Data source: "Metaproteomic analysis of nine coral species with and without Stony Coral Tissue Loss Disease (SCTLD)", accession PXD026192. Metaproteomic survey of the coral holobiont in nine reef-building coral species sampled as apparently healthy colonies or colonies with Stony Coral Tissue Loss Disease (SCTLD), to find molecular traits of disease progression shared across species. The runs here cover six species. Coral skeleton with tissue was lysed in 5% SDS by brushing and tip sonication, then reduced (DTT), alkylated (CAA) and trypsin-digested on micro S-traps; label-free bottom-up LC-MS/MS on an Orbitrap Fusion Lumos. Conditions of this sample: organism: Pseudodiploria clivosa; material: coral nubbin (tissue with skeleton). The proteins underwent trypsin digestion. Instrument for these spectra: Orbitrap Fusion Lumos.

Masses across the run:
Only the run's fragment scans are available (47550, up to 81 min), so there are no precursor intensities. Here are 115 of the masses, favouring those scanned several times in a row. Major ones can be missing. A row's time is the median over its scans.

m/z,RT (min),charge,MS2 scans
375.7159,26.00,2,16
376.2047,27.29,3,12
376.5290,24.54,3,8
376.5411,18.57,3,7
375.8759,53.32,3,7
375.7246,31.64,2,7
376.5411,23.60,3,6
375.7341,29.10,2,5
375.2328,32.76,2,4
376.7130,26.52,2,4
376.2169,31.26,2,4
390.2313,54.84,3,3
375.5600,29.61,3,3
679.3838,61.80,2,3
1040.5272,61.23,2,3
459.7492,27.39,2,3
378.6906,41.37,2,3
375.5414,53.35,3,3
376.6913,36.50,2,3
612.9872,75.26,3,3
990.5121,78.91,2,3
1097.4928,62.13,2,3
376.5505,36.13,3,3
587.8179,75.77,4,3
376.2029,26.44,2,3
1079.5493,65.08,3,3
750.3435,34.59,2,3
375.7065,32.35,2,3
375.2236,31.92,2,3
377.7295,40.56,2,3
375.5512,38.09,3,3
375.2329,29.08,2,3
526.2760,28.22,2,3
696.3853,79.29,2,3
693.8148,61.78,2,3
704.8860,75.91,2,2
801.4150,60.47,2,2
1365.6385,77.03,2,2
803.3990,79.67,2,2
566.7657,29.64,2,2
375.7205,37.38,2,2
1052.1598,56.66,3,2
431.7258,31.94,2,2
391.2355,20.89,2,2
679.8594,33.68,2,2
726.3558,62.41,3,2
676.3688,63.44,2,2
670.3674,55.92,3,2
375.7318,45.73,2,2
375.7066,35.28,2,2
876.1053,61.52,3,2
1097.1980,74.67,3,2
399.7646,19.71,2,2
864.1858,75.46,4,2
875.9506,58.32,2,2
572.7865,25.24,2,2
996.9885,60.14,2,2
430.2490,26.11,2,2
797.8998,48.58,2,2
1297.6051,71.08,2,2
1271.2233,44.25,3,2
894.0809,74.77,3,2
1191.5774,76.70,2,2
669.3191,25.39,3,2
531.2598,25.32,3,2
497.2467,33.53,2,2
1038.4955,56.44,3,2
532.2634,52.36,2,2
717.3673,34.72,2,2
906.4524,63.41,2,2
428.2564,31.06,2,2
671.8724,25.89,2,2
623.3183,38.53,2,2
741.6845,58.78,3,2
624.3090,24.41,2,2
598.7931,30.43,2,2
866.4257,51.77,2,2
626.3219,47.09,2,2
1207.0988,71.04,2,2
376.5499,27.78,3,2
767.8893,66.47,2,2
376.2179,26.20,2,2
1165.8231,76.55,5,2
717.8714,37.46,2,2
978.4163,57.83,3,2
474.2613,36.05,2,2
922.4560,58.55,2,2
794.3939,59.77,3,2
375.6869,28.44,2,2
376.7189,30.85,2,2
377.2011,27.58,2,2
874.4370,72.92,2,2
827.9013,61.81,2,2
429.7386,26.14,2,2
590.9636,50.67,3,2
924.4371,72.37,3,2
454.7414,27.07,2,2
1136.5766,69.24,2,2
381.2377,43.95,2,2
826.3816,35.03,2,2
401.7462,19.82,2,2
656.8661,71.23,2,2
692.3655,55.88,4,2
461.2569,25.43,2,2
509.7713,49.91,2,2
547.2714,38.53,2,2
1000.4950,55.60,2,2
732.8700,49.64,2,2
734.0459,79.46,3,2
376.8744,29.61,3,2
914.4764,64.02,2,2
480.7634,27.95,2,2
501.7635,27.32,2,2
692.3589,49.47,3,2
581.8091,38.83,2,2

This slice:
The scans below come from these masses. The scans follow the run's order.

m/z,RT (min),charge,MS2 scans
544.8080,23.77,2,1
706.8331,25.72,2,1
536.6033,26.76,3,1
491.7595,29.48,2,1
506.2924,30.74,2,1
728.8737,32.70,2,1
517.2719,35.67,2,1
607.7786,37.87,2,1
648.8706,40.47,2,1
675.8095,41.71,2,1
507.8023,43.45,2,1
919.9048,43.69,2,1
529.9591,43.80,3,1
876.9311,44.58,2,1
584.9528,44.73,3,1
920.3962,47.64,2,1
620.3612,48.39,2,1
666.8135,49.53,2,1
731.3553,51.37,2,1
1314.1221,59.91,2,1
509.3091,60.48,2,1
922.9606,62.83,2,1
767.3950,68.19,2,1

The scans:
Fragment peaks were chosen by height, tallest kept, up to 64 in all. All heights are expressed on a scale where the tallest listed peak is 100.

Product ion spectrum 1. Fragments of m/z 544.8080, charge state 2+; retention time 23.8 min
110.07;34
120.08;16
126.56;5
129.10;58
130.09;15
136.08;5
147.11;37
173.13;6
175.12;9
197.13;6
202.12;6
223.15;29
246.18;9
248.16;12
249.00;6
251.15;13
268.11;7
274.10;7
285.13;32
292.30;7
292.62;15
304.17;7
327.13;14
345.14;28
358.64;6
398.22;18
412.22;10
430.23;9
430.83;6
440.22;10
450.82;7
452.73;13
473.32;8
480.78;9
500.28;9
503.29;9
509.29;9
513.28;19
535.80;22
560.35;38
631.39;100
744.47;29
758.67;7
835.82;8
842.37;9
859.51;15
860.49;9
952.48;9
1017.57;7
Matched peaks:
- y1, 147.11
- y4, 473.32
- y5, 560.35
- y6, 631.39
- y7, 744.47
- y8, 859.51
- y9(2+), 480.78
- y10, 1017.57
- y10(2+), 509.29
- b4, 345.14
- y1-H2O, 129.10
- y1-NH3, 130.09
- y10-H2O(2+), 500.28
- b4-H2O, 327.13
- b5-H2O, 440.22
- a3, 202.12
- precursor-H2O(2+), 535.80
- internal GTN(+0.98), 274.10
Hits:
1) AGTN(+0.98)IASGLRK (prob. 99%)

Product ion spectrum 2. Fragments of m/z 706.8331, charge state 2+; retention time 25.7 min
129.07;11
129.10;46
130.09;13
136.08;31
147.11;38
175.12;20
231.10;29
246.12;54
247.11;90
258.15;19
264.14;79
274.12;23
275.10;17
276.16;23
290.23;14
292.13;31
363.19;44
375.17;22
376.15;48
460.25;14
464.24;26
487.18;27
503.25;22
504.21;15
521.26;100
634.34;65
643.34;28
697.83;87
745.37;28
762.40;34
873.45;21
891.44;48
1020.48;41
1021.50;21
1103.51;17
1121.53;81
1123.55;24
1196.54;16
Matched peaks:
- y1, 147.11
- y2, 276.16
- y3, 363.19
- y4, 464.24
- y5, 521.26
- y6, 634.34
- y7, 762.40
- y8, 891.44
- y9, 1020.48
- y10, 1121.53
- b2, 292.13
- y1-H2O, 129.10
- y1-NH3, 130.09
- y2-H2O, 258.15
- y5-H2O, 503.25
- y7-NH3, 745.37
- y8-H2O, 873.45
- y10-H2O, 1103.51
- b2-H2O, 274.12
- b2-NH3, 275.10
- b3-H2O, 375.17
- b3-NH3, 376.15
- b4-H2O, 504.21
- a2, 264.14
- precursor-H2O(2+), 697.83
- internal TE, 231.10
- imm(Y), 136.08
Hits:
1) QYTEEQLGTSEK (prob. 99%)

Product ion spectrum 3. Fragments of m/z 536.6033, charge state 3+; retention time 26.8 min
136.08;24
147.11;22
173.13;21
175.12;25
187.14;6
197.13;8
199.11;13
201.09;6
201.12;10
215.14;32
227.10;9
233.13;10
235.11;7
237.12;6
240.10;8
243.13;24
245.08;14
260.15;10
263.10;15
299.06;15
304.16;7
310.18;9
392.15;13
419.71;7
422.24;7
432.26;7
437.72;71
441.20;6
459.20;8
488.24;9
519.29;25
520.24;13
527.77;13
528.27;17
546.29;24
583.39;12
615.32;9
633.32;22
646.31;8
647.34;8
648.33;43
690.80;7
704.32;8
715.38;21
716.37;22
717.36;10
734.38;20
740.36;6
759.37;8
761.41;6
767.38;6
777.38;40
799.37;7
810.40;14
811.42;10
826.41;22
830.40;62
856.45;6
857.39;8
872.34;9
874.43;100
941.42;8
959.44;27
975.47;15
Matched peaks: -
Hits: unassigned

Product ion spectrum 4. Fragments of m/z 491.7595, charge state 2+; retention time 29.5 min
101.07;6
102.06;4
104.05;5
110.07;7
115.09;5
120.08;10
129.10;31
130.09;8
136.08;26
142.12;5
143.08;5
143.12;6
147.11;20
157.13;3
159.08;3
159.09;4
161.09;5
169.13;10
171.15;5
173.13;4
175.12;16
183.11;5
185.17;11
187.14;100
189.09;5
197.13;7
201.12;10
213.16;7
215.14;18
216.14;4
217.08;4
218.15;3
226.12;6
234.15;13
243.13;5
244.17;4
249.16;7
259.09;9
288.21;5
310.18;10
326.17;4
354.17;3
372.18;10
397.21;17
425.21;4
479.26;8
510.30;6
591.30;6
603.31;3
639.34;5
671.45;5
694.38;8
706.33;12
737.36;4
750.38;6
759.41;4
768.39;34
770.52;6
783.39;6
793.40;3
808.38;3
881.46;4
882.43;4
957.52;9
Matched peaks:
- y1, 147.11
- y2, 310.18
- y4, 510.30
- y5, 639.34
- y6, 768.39
- y7, 881.46
- b2, 215.14
- y1-H2O, 129.10
- y1-NH3, 130.09
- y6-H2O, 750.38
- b2-H2O, 197.13
- b3-H2O, 326.17
- a2, 187.14
- internal SI-CO, 173.13
- internal SI-H2O, 183.11
- internal ES-CO, 189.09
- internal SI, 201.12
- internal ES, 217.08
- internal IE, 243.13
- internal EE, 259.09
- internal IEE-H2O, 354.17
- internal IEE, 372.18
- imm(E), 102.06
- imm(Y), 136.08
Hits:
1) TIEESIYK (prob. 95%)

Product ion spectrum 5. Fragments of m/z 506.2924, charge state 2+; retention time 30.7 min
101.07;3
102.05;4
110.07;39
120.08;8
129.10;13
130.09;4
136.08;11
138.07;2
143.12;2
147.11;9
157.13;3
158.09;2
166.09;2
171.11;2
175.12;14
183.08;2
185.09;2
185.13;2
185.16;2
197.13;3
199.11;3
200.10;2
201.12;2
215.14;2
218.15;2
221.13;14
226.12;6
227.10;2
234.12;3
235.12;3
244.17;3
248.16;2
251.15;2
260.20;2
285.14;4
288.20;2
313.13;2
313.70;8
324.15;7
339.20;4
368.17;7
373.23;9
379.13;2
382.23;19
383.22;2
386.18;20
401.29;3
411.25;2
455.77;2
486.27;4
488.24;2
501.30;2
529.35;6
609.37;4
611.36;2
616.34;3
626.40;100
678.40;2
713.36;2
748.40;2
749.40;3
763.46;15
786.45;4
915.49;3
Matched peaks:
- y1, 175.12
- y2, 288.20
- y3, 401.29
- y4, 529.35
- y5, 626.40
- y5(2+), 313.70
- y6, 763.46
- y6(2+), 382.23
- y7(2+), 455.77
- b3, 386.18
- y1-NH3, 158.09
- y5-NH3, 609.37
- b3-H2O, 368.17
- a2, 221.13
- internal PQ, 226.12
- internal HP, 235.12
- internal FH, 285.14
- internal PQI, 339.20
- imm(Q), 101.07
- imm(H), 110.07
- imm(F), 120.08
Hits:
1) TFHPQILR (prob. 99%)

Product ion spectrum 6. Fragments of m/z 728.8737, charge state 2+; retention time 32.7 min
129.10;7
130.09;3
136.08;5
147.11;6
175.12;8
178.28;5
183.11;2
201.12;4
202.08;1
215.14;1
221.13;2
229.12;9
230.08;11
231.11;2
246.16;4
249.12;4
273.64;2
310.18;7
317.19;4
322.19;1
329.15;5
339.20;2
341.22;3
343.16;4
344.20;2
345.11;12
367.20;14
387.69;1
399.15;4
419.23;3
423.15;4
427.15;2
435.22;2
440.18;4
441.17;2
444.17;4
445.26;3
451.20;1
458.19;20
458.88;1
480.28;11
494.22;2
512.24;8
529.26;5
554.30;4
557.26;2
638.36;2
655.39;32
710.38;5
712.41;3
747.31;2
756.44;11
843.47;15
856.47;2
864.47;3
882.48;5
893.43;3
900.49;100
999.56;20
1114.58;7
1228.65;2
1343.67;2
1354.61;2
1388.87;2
Matched peaks:
- y1, 175.12
- y2, 246.16
- y3, 317.19
- y4, 445.26
- y6, 655.39
- y7, 756.44
- y8, 843.47
- y9, 900.49
- y10, 999.56
- y11, 1114.58
- y13, 1343.67
- b2, 229.12
- b3, 343.16
- b4, 458.19
- b5, 557.26
- y6-NH3, 638.36
- y9-H2O, 882.48
- b4-H2O, 440.18
- b4-NH3, 441.17
- a2, 201.12
- a5, 529.26
- internal N(+0.98)N-CO, 202.08
- internal N(+0.98)N, 230.08
- internal NDV, 329.15
- internal PIQ, 339.20
- internal N(+0.98)ND, 345.11
- internal N(+0.98)NDV, 444.17
Hits:
1) LN(+0.98)NDVGSTPIQAAR (prob. 98%)

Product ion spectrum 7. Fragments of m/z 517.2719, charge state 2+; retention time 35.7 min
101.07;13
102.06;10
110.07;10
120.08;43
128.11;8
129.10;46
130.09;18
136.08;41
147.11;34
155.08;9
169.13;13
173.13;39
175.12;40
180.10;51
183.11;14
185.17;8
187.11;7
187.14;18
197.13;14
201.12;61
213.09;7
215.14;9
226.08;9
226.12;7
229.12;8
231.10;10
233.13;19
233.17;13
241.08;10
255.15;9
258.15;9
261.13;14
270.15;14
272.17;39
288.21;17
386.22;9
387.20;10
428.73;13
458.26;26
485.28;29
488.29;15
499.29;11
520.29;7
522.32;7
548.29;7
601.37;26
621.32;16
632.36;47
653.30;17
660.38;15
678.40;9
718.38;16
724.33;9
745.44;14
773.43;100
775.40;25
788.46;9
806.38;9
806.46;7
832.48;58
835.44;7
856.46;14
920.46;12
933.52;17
Matched peaks:
- y1, 175.12
- y2, 288.21
- y4, 488.29
- y5, 601.37
- y7, 773.43
- y7(2+), 387.20
- y8, 920.46
- b2, 261.13
- y8-CH4SO, 856.46
- b2-CH4SO, 197.13
- a2, 233.13
Hits:
1) LM(+15.99)GDLAQ(+0.98)LR (prob. 98%)

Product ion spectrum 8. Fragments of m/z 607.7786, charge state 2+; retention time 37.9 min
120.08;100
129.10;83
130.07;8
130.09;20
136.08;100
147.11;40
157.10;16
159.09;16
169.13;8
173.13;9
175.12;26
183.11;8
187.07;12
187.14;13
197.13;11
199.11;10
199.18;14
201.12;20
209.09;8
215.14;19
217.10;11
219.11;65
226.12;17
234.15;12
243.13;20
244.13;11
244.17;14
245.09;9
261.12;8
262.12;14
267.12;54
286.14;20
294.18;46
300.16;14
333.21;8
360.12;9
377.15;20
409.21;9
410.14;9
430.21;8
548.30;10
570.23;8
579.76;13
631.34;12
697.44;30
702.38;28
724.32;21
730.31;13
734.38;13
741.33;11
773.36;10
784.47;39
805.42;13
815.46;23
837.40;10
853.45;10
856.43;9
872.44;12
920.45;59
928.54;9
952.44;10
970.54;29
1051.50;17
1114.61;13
Matched peaks:
- y1, 147.11
- y2, 234.15
- y3, 333.21
- y5, 548.30
- y6, 734.38
- y7, 805.42
- y8, 920.45
- y9, 1051.50
- b3, 410.14
- y1-H2O, 129.10
- y1-NH3, 130.09
- a2, 267.12
- imm(Y), 136.08
- imm(W), 159.09
Hits:
1) YMDAWNTVSK (prob. 99%)

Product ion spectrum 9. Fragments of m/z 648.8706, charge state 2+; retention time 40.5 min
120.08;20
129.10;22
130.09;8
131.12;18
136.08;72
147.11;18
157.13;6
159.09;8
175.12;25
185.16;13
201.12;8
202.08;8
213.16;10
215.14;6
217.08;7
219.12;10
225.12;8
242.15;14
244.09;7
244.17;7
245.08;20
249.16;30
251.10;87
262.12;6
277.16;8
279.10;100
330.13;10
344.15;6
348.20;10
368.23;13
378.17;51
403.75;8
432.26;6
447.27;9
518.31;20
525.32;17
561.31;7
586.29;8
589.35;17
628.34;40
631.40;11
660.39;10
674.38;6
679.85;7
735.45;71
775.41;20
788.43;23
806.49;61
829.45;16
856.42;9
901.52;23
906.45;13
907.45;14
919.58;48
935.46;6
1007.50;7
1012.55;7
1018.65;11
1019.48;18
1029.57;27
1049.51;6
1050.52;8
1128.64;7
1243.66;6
Matched peaks:
- y1, 147.11
- y5, 525.32
- y7, 735.45
- y7(2+), 368.23
- y8, 806.49
- y8(2+), 403.75
- y9, 919.58
- y10, 1018.65
- b2, 279.10
- b3, 378.17
- y1-H2O, 129.10
- y1-NH3, 130.09
- y2-NH3, 201.12
- a2, 251.10
- internal VI-CO, 185.16
- internal VI, 213.16
- internal VAA, 242.15
- internal PLH, 348.20
- internal PLHV, 447.27
- internal PLHVA, 518.31
- internal PLHVAA, 589.35
- imm(Y), 136.08
Hits:
1) N(+0.98)YVIAPLHVAAK (prob. 98%)

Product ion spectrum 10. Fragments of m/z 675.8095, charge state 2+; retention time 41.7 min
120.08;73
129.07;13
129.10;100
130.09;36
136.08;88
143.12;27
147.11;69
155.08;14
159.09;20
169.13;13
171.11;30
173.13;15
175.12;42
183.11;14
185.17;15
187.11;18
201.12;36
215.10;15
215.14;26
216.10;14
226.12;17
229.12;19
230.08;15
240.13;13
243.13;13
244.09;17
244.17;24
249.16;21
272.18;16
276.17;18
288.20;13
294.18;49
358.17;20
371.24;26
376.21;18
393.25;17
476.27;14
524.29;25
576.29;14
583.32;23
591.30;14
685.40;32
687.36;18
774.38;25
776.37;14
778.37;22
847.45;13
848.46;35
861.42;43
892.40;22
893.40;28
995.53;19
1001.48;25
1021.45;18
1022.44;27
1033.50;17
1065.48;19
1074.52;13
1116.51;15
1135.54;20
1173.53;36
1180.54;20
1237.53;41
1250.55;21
Matched peaks:
- y1, 147.11
- y2, 294.18
- y3, 393.25
- y4, 524.29
- y5, 687.36
- y6, 774.38
- y7, 861.42
- y9, 1065.48
- y11, 1237.53
- b2, 171.11
- y1-H2O, 129.10
- y1-NH3, 130.09
- y2-H2O, 276.17
- y9-CH4SO, 1001.48
- y10-CH4SO, 1116.51
- y11-CH4SO, 1173.53
- a2, 143.12
- internal GDG, 230.08
- imm(F), 120.08
- imm(Y), 136.08
Hits:
1) IGDGM(+15.99)SSYMVFK (prob. 99%)

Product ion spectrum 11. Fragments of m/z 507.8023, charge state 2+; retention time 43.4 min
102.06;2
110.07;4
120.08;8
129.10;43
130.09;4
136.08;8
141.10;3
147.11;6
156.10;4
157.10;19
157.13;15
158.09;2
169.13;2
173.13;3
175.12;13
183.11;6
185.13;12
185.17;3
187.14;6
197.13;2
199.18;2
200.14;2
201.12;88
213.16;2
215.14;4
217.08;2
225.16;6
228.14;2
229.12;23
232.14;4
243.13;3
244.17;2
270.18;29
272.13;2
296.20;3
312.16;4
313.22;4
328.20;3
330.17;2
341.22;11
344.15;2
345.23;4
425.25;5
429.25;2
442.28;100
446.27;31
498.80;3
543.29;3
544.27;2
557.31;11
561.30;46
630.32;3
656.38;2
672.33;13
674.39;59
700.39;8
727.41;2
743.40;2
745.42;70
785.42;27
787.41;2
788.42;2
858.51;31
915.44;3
Matched peaks:
- y1, 175.12
- y2, 232.14
- y3, 345.23
- y4, 446.27
- y5, 561.30
- y6, 674.39
- y7, 745.42
- y8, 858.51
- b2, 157.10
- b3, 270.18
- b4, 341.22
- y1-NH3, 158.09
- y3-NH3, 328.20
- y4-NH3, 429.25
- y5-H2O, 543.29
- y5-NH3, 544.27
- y6-H2O, 656.38
- y7-H2O, 727.41
- a2, 129.10
- a4, 313.22
- precursor-H2O(2+), 498.80
- internal LA-CO, 157.13
- internal LA, 185.13
- internal VL-CO, 185.17
- internal TL-CO, 187.14
- internal TL-H2O, 197.13
- internal IN(+0.98)-CO, 201.12
- internal VL, 213.16
- internal TL, 215.14
- internal N(+0.98)T, 217.08
- internal IN(+0.98), 229.12
- internal IN(+0.98)T-H2O, 312.16
- internal IN(+0.98)T, 330.17
Hits:
1) GVLAIN(+0.98)TLGR (prob. 50%)
2) GVIAIN(+0.98)TLGR (prob. 50%)

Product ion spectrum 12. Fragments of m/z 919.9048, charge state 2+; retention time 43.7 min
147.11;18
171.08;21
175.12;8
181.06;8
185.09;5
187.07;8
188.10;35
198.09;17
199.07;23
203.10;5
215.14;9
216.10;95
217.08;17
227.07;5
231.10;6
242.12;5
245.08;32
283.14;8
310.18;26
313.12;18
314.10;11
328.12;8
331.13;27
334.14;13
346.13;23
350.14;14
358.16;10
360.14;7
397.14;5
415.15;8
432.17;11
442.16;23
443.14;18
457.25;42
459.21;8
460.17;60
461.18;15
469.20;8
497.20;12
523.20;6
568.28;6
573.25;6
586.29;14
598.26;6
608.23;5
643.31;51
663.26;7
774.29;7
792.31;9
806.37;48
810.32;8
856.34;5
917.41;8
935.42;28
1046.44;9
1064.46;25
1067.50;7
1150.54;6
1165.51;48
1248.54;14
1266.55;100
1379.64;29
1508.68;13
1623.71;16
Matched peaks:
- y1, 147.11
- y2, 310.18
- y3, 457.25
- y4, 586.29
- y9, 1165.51
- y10, 1266.55
- y11, 1379.64
- y12, 1508.68
- y13, 1623.71
- b2, 216.10
- b3, 331.13
- b4, 460.17
- b5, 573.25
- y4-H2O, 568.28
- y10-H2O, 1248.54
- b2-H2O, 198.09
- b2-NH3, 199.07
- b3-H2O, 313.12
- b3-NH3, 314.10
- b4-H2O, 442.16
- b4-NH3, 443.14
- a2, 188.10
- a4, 432.17
- internal IT, 215.14
- internal TD, 217.08
- internal DE-H2O, 227.07
- internal DE, 245.08
- internal TDE-H2O, 328.12
- internal TDE, 346.13
- internal DEI, 358.16
- internal TDEI, 459.21
Hits:
1) NTDEITSEEYAEFYK (prob. 99%)

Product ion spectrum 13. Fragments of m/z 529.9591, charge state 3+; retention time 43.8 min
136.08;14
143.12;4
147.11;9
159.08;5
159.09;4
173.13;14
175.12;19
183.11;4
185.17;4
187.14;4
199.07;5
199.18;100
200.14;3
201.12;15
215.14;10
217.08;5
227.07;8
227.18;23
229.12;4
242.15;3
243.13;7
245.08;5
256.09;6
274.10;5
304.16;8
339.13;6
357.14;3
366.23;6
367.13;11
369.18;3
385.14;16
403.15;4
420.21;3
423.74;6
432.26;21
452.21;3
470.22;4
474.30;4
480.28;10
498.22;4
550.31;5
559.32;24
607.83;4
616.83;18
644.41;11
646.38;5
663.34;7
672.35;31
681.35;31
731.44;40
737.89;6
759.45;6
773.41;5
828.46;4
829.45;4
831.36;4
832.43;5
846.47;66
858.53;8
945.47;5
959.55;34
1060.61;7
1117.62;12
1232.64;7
Matched peaks: -
Hits: unidentified

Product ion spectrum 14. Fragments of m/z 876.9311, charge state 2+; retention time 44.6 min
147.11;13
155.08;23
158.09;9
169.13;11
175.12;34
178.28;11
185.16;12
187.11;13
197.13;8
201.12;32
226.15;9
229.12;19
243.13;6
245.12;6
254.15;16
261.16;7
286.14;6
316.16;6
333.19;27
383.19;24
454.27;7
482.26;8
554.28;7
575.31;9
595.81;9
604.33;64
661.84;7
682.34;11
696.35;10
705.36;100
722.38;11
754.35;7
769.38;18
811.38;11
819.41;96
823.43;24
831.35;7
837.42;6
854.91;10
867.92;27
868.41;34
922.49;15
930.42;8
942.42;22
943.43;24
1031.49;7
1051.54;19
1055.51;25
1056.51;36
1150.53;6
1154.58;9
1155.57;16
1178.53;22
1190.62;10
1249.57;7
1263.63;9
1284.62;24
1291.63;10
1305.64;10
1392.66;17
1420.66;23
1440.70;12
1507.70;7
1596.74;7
Matched peaks:
- y1, 175.12
- y3, 333.19
- y5, 575.31
- y6, 722.38
- y7, 823.43
- y8, 922.49
- y9, 1051.54
- y10(2+), 604.33
- y11(2+), 661.84
- y12(2+), 705.36
- y14(2+), 819.41
- b2, 229.12
- b7, 831.35
- b8, 930.42
- b10, 1178.53
- b11, 1291.63
- b12, 1420.66
- y1-NH3, 158.09
- y2-NH3, 245.12
- y3-NH3, 316.16
- y10-NH3, 1190.62
- y10-NH3(2+), 595.81
- y11-NH3, 1305.64
- y12-NH3, 1392.66
- y12-H2O(2+), 696.35
- y13-NH3, 1507.70
- y13-NH3(2+), 754.35
- a2, 201.12
- a10, 1150.53
- a11, 1263.63
- precursor-H2O(2+), 867.92
- precursor-NH3(2+), 868.41
- internal LE, 243.13
- internal FL, 261.16
Hits:
1) DLDSDREVTFLEASR (prob. 90%)

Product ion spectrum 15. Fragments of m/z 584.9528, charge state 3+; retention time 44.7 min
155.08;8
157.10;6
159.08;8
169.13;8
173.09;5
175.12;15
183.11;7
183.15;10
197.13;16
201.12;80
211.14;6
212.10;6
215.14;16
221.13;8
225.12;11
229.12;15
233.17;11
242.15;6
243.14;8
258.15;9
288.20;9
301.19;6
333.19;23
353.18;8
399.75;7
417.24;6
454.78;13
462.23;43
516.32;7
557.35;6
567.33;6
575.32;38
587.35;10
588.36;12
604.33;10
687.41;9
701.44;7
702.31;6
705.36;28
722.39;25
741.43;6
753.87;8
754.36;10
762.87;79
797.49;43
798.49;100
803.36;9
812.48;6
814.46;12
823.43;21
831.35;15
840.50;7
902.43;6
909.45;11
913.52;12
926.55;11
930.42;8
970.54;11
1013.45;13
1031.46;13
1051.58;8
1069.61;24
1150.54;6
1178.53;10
Same neutral mass as scan 14, at another charge and at about the same time. Recurring here: scan 14's b10, y1, y3, y5, y6, y7, y10(2+) and y12(2+).
Matched peaks:
- y1, 175.12
- y3, 333.19
- y4, 462.23
- y5, 575.32
- y6, 722.39
- y7, 823.43
- y10(2+), 604.33
- y12(2+), 705.36
- y13(2+), 762.87
- b2, 229.12
- b6, 702.31
- b7, 831.35
- b8, 930.42
- b9, 1031.46
- b10, 1178.53
- y6-NH3(2+), 353.18
- y13-H2O(2+), 753.87
- y13-NH3(2+), 754.36
- b9-H2O, 1013.45
- a2, 201.12
- a7, 803.36
- a8, 902.43
- a10, 1150.54
- internal AS, 159.08
- internal LE-CO, 215.14
- internal LE-H2O, 225.12
- internal LE, 243.14
Hits:
1) DLDSDREVTFLEASR (prob. 99%)

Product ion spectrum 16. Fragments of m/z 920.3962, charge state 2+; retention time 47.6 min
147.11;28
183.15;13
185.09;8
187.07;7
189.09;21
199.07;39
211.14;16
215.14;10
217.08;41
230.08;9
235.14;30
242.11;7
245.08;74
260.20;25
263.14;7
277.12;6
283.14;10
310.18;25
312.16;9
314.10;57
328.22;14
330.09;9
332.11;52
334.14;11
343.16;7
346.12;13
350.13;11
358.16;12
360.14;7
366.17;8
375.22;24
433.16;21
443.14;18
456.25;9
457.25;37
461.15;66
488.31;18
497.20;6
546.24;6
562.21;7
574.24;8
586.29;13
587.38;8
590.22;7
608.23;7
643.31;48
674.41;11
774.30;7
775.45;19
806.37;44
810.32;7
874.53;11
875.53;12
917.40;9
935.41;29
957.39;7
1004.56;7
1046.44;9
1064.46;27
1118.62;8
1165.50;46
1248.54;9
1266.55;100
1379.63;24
Compared with scan 12, the neutral mass is about 0.98 Da heavier. Shared peaks include scan 12's y1, y2, y3, y4, y9, y10 and y11. Shifted by that mass: that scan's b2 to 217.08, b3 to 332.11, b4 to 461.15, b5 to 574.24.
Matched peaks:
- y1, 147.11
- y2, 310.18
- y3, 457.25
- y4, 586.29
- y9, 1165.50
- y10, 1266.55
- y11, 1379.63
- b2, 217.08
- b3, 332.11
- b4, 461.15
- b5, 574.24
- y10-H2O, 1248.54
- b2-H2O, 199.07
- b3-H2O, 314.10
- b4-H2O, 443.14
- a2, 189.09
- a4, 433.16
- a5, 546.24
- internal IT, 215.14
- internal DE, 245.08
- internal EF, 277.12
- internal TDE, 346.12
- internal DEI, 358.16
Hits:
1) N(+0.98)TDEITSEEYAEFYK (prob. 98%)

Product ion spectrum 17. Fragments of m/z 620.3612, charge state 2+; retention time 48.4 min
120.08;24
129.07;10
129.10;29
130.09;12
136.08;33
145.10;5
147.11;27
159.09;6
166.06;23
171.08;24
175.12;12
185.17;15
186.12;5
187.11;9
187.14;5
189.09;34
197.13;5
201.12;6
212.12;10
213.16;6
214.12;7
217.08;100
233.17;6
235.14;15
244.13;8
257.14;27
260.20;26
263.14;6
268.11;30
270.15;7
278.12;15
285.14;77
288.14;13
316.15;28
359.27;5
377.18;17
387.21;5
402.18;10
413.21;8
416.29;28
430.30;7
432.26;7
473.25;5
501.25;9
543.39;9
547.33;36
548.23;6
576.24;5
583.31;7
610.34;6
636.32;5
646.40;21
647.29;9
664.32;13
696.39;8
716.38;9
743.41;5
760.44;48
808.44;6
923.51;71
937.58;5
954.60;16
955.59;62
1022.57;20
Matched peaks:
- y1, 147.11
- y2, 260.20
- y4, 430.30
- y5, 543.39
- y9, 955.59
- b2, 285.14
- y1-H2O, 129.10
- y1-NH3, 130.09
- y9-H2O, 937.58
- a2, 257.14
- internal TVN(+0.98), 316.15
- internal PTVN(+0.98), 413.21
- internal PTVN(+0.98)LG, 583.31
- imm(F), 120.08
Hits:
1) FHPTVN(+0.98)LGILK (prob. 95%)

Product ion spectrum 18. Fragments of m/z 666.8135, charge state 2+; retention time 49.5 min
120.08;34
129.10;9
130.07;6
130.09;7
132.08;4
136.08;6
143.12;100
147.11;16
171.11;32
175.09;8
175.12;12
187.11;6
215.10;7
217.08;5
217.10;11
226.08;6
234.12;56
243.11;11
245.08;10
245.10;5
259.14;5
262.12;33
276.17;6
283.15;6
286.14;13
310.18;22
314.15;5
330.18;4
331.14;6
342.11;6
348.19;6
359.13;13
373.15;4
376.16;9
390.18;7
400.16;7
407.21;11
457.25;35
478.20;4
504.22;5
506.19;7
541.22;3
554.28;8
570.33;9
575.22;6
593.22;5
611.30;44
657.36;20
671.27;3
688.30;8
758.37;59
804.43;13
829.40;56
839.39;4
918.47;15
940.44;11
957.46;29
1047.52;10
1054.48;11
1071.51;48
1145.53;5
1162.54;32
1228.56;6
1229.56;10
Matched peaks:
- y2, 276.17
- y3, 407.21
- y4, 554.28
- y5, 611.30
- y6, 758.37
- y7, 829.40
- y8, 957.46
- y9, 1071.51
- b2, 262.12
- b3, 376.16
- b4, 504.22
- y2-NH3, 259.14
- y3-NH3, 390.18
- y8-NH3, 940.44
- y9-NH3, 1054.48
- b2-NH3, 245.10
- a2, 234.12
- internal NQ, 243.11
- internal NQA, 314.15
- imm(F), 120.08
Hits:
1) NFNQAFGFMSR(+14.02) (prob. 65%)

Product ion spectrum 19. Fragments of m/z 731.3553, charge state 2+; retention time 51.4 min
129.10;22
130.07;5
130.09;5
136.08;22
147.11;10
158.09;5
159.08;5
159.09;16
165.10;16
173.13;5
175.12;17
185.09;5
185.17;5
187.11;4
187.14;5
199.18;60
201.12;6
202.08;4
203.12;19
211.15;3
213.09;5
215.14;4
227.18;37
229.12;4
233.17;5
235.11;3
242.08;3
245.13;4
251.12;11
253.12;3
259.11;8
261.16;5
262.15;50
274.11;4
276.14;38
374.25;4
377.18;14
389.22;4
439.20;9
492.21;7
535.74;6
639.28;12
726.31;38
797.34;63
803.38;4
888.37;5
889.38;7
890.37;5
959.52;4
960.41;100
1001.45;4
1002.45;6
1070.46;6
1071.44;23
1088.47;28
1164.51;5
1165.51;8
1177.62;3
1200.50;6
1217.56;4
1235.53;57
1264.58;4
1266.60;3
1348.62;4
Matched peaks:
- y1, 175.12
- y2, 262.15
- y3, 377.18
- y4, 492.21
- y5, 639.28
- y6, 726.31
- y7, 797.34
- y8, 960.41
- y9, 1088.47
- y10, 1235.53
- y11, 1348.62
- b2, 227.18
- b3, 374.25
- y1-NH3, 158.09
- y2-NH3, 245.13
- y9-H2O, 1070.46
- y9-NH3, 1071.44
- y9-H2O(2+), 535.74
- a2, 199.18
- internal AS, 159.08
- internal IF-CO, 233.17
- internal YA, 235.11
- internal IF, 261.16
- internal FQ, 276.14
- internal IFQ, 389.22
- internal FQY, 439.20
- imm(Y), 136.08
Hits:
1) LIFQYASFN(+0.98)N(+0.98)SR (prob. 99%)

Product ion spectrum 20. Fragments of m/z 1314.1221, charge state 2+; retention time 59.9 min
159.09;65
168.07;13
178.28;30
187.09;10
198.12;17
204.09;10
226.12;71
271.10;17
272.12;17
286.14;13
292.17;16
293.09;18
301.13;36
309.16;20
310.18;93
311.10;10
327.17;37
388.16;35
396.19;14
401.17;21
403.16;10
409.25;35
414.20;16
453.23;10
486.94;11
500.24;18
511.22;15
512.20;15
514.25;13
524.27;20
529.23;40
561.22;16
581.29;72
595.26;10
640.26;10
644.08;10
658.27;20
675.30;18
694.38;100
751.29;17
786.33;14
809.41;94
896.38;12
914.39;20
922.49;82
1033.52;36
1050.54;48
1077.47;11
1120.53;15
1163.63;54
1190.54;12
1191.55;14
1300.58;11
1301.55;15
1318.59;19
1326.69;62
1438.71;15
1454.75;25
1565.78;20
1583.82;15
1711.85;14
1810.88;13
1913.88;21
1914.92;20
Matched peaks:
- y2, 310.18
- y3, 409.25
- y4, 524.27
- y5, 581.29
- y6, 694.38
- y7, 809.41
- y8, 922.49
- y9, 1050.54
- y10, 1163.63
- y11, 1326.69
- y12, 1454.75
- y14, 1711.85
- y19(2+), 1120.53
- b3, 301.13
- b4, 388.16
- b12, 1301.55
- y2-H2O, 292.17
- y9-NH3, 1033.52
- y13-NH3, 1565.78
- b6-H2O, 595.26
- internal PQ-CO, 198.12
- internal PQ, 226.12
- internal GDV, 272.12
- internal N(+0.98)LG, 286.14
- internal PQT-H2O, 309.16
- internal PQT, 327.17
- internal N(+0.98)LGD, 401.17
- internal SPQT, 414.20
- internal PQTSD, 529.23
- internal PQTSDQ(+0.98), 658.27
- imm(W), 159.09
Hits:
1) GGWSPQTSDQ(+0.98)QQYLQIN(+0.98)LGDVYK (prob. 70%)
2) GGWSPQTSDQQ(+0.98)QYLQIN(+0.98)LGDVYK (prob. 20%)

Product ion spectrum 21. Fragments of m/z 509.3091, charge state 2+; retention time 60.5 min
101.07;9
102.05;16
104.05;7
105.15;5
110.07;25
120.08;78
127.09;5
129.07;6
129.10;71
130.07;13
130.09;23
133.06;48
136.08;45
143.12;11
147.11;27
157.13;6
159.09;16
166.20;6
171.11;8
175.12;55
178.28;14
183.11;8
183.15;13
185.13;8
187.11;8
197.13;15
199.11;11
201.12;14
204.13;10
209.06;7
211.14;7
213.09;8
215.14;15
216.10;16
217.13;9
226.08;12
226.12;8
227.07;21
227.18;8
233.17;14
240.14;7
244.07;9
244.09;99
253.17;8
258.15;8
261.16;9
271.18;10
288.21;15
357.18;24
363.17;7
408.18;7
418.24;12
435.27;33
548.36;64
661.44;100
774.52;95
Matched peaks:
- y1, 175.12
- y2, 288.21
- y3, 435.27
- y4, 548.36
- y5, 661.44
- y6, 774.52
- b2, 244.09
- b3, 357.18
- y2-NH3, 271.18
- y3-NH3, 418.24
- b2-H2O, 226.08
- b2-NH3, 227.07
- a2, 216.10
- internal LI, 227.18
- internal LF-CO, 233.17
- internal LF, 261.16
- imm(Q), 101.07
- imm(F), 120.08
Hits:
1) DQLILFLR (prob. 50%)
2) DQLLLFLR (prob. 50%)

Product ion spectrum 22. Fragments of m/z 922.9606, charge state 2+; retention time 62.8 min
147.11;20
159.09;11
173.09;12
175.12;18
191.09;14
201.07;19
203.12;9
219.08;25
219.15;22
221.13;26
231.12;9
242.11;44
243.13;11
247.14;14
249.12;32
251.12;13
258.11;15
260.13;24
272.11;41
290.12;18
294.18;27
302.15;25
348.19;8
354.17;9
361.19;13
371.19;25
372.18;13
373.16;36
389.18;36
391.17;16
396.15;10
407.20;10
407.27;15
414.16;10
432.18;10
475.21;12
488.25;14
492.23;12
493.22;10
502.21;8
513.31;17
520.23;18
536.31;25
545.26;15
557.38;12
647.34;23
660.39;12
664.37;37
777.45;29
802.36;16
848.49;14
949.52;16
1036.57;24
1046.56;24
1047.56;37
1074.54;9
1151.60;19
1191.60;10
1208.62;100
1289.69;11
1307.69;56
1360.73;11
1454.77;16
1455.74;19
Matched peaks:
- y1, 147.11
- y2, 294.18
- y3, 407.27
- y4, 536.31
- y5, 664.37
- y6, 777.45
- y7, 848.49
- y9, 1036.57
- y10, 1151.60
- y11, 1208.62
- y12, 1307.69
- y13, 1454.77
- b2, 219.08
- b3, 290.12
- b4, 391.17
- y5-NH3, 647.34
- y11-NH3, 1191.60
- b2-H2O, 201.07
- b3-H2O, 272.11
- b4-H2O, 373.16
- b5-H2O, 520.23
- a2, 191.09
- internal AT, 173.09
- internal FV-CO, 219.15
- internal TF-CO, 221.13
- internal TF-H2O, 231.12
- internal SAT-H2O, 242.11
- internal EL, 243.13
- internal FV, 247.14
- internal TF, 249.12
- internal QE, 258.11
- internal SAT, 260.13
- internal TFV, 348.19
- internal IQE, 371.19
Hits:
1) MSATFVGN(+0.98)STAIQELFK (prob. 99%)

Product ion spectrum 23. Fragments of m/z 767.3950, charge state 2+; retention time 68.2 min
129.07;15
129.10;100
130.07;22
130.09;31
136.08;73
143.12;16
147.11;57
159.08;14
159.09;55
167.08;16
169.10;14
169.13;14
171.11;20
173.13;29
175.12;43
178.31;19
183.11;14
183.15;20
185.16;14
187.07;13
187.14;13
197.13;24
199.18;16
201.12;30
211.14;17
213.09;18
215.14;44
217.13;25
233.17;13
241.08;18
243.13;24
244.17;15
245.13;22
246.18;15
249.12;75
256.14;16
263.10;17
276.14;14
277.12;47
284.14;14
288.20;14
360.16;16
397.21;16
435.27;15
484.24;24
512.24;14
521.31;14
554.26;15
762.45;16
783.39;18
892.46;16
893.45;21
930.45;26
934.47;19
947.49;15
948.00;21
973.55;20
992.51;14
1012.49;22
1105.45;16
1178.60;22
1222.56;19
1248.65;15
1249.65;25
Matched peaks: -
Hits: not identified

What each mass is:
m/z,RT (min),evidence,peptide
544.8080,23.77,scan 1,AGTN(+0.98)IASGLRK
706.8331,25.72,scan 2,QYTEEQLGTSEK
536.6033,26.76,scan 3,unknown
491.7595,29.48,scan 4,TIEESIYK
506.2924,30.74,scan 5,TFHPQILR
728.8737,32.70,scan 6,LN(+0.98)NDVGSTPIQAAR
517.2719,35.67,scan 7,LM(+15.99)GDLAQ(+0.98)LR
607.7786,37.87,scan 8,YMDAWNTVSK
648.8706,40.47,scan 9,N(+0.98)YVIAPLHVAAK
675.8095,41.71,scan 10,IGDGM(+15.99)SSYMVFK
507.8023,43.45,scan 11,GVLAIN(+0.98)TLGR (I or L uncertain)
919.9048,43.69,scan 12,NTDEITSEEYAEFYK
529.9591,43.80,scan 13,unknown
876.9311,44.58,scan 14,DLDSDREVTFLEASR
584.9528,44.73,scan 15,DLDSDREVTFLEASR
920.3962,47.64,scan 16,N(+0.98)TDEITSEEYAEFYK
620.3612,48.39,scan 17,FHPTVN(+0.98)LGILK
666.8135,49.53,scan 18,NFNQAFGFMSR(+14.02) (uncertain)
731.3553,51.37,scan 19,LIFQYASFN(+0.98)N(+0.98)SR
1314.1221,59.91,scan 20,GGWSPQTSDQ(+0.98)QQYLQIN(+0.98)LGDVYK (site uncertain)
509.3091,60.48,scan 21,DQLILFLR (I or L uncertain)
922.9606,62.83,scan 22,MSATFVGN(+0.98)STAIQELFK
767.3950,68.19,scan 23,unknown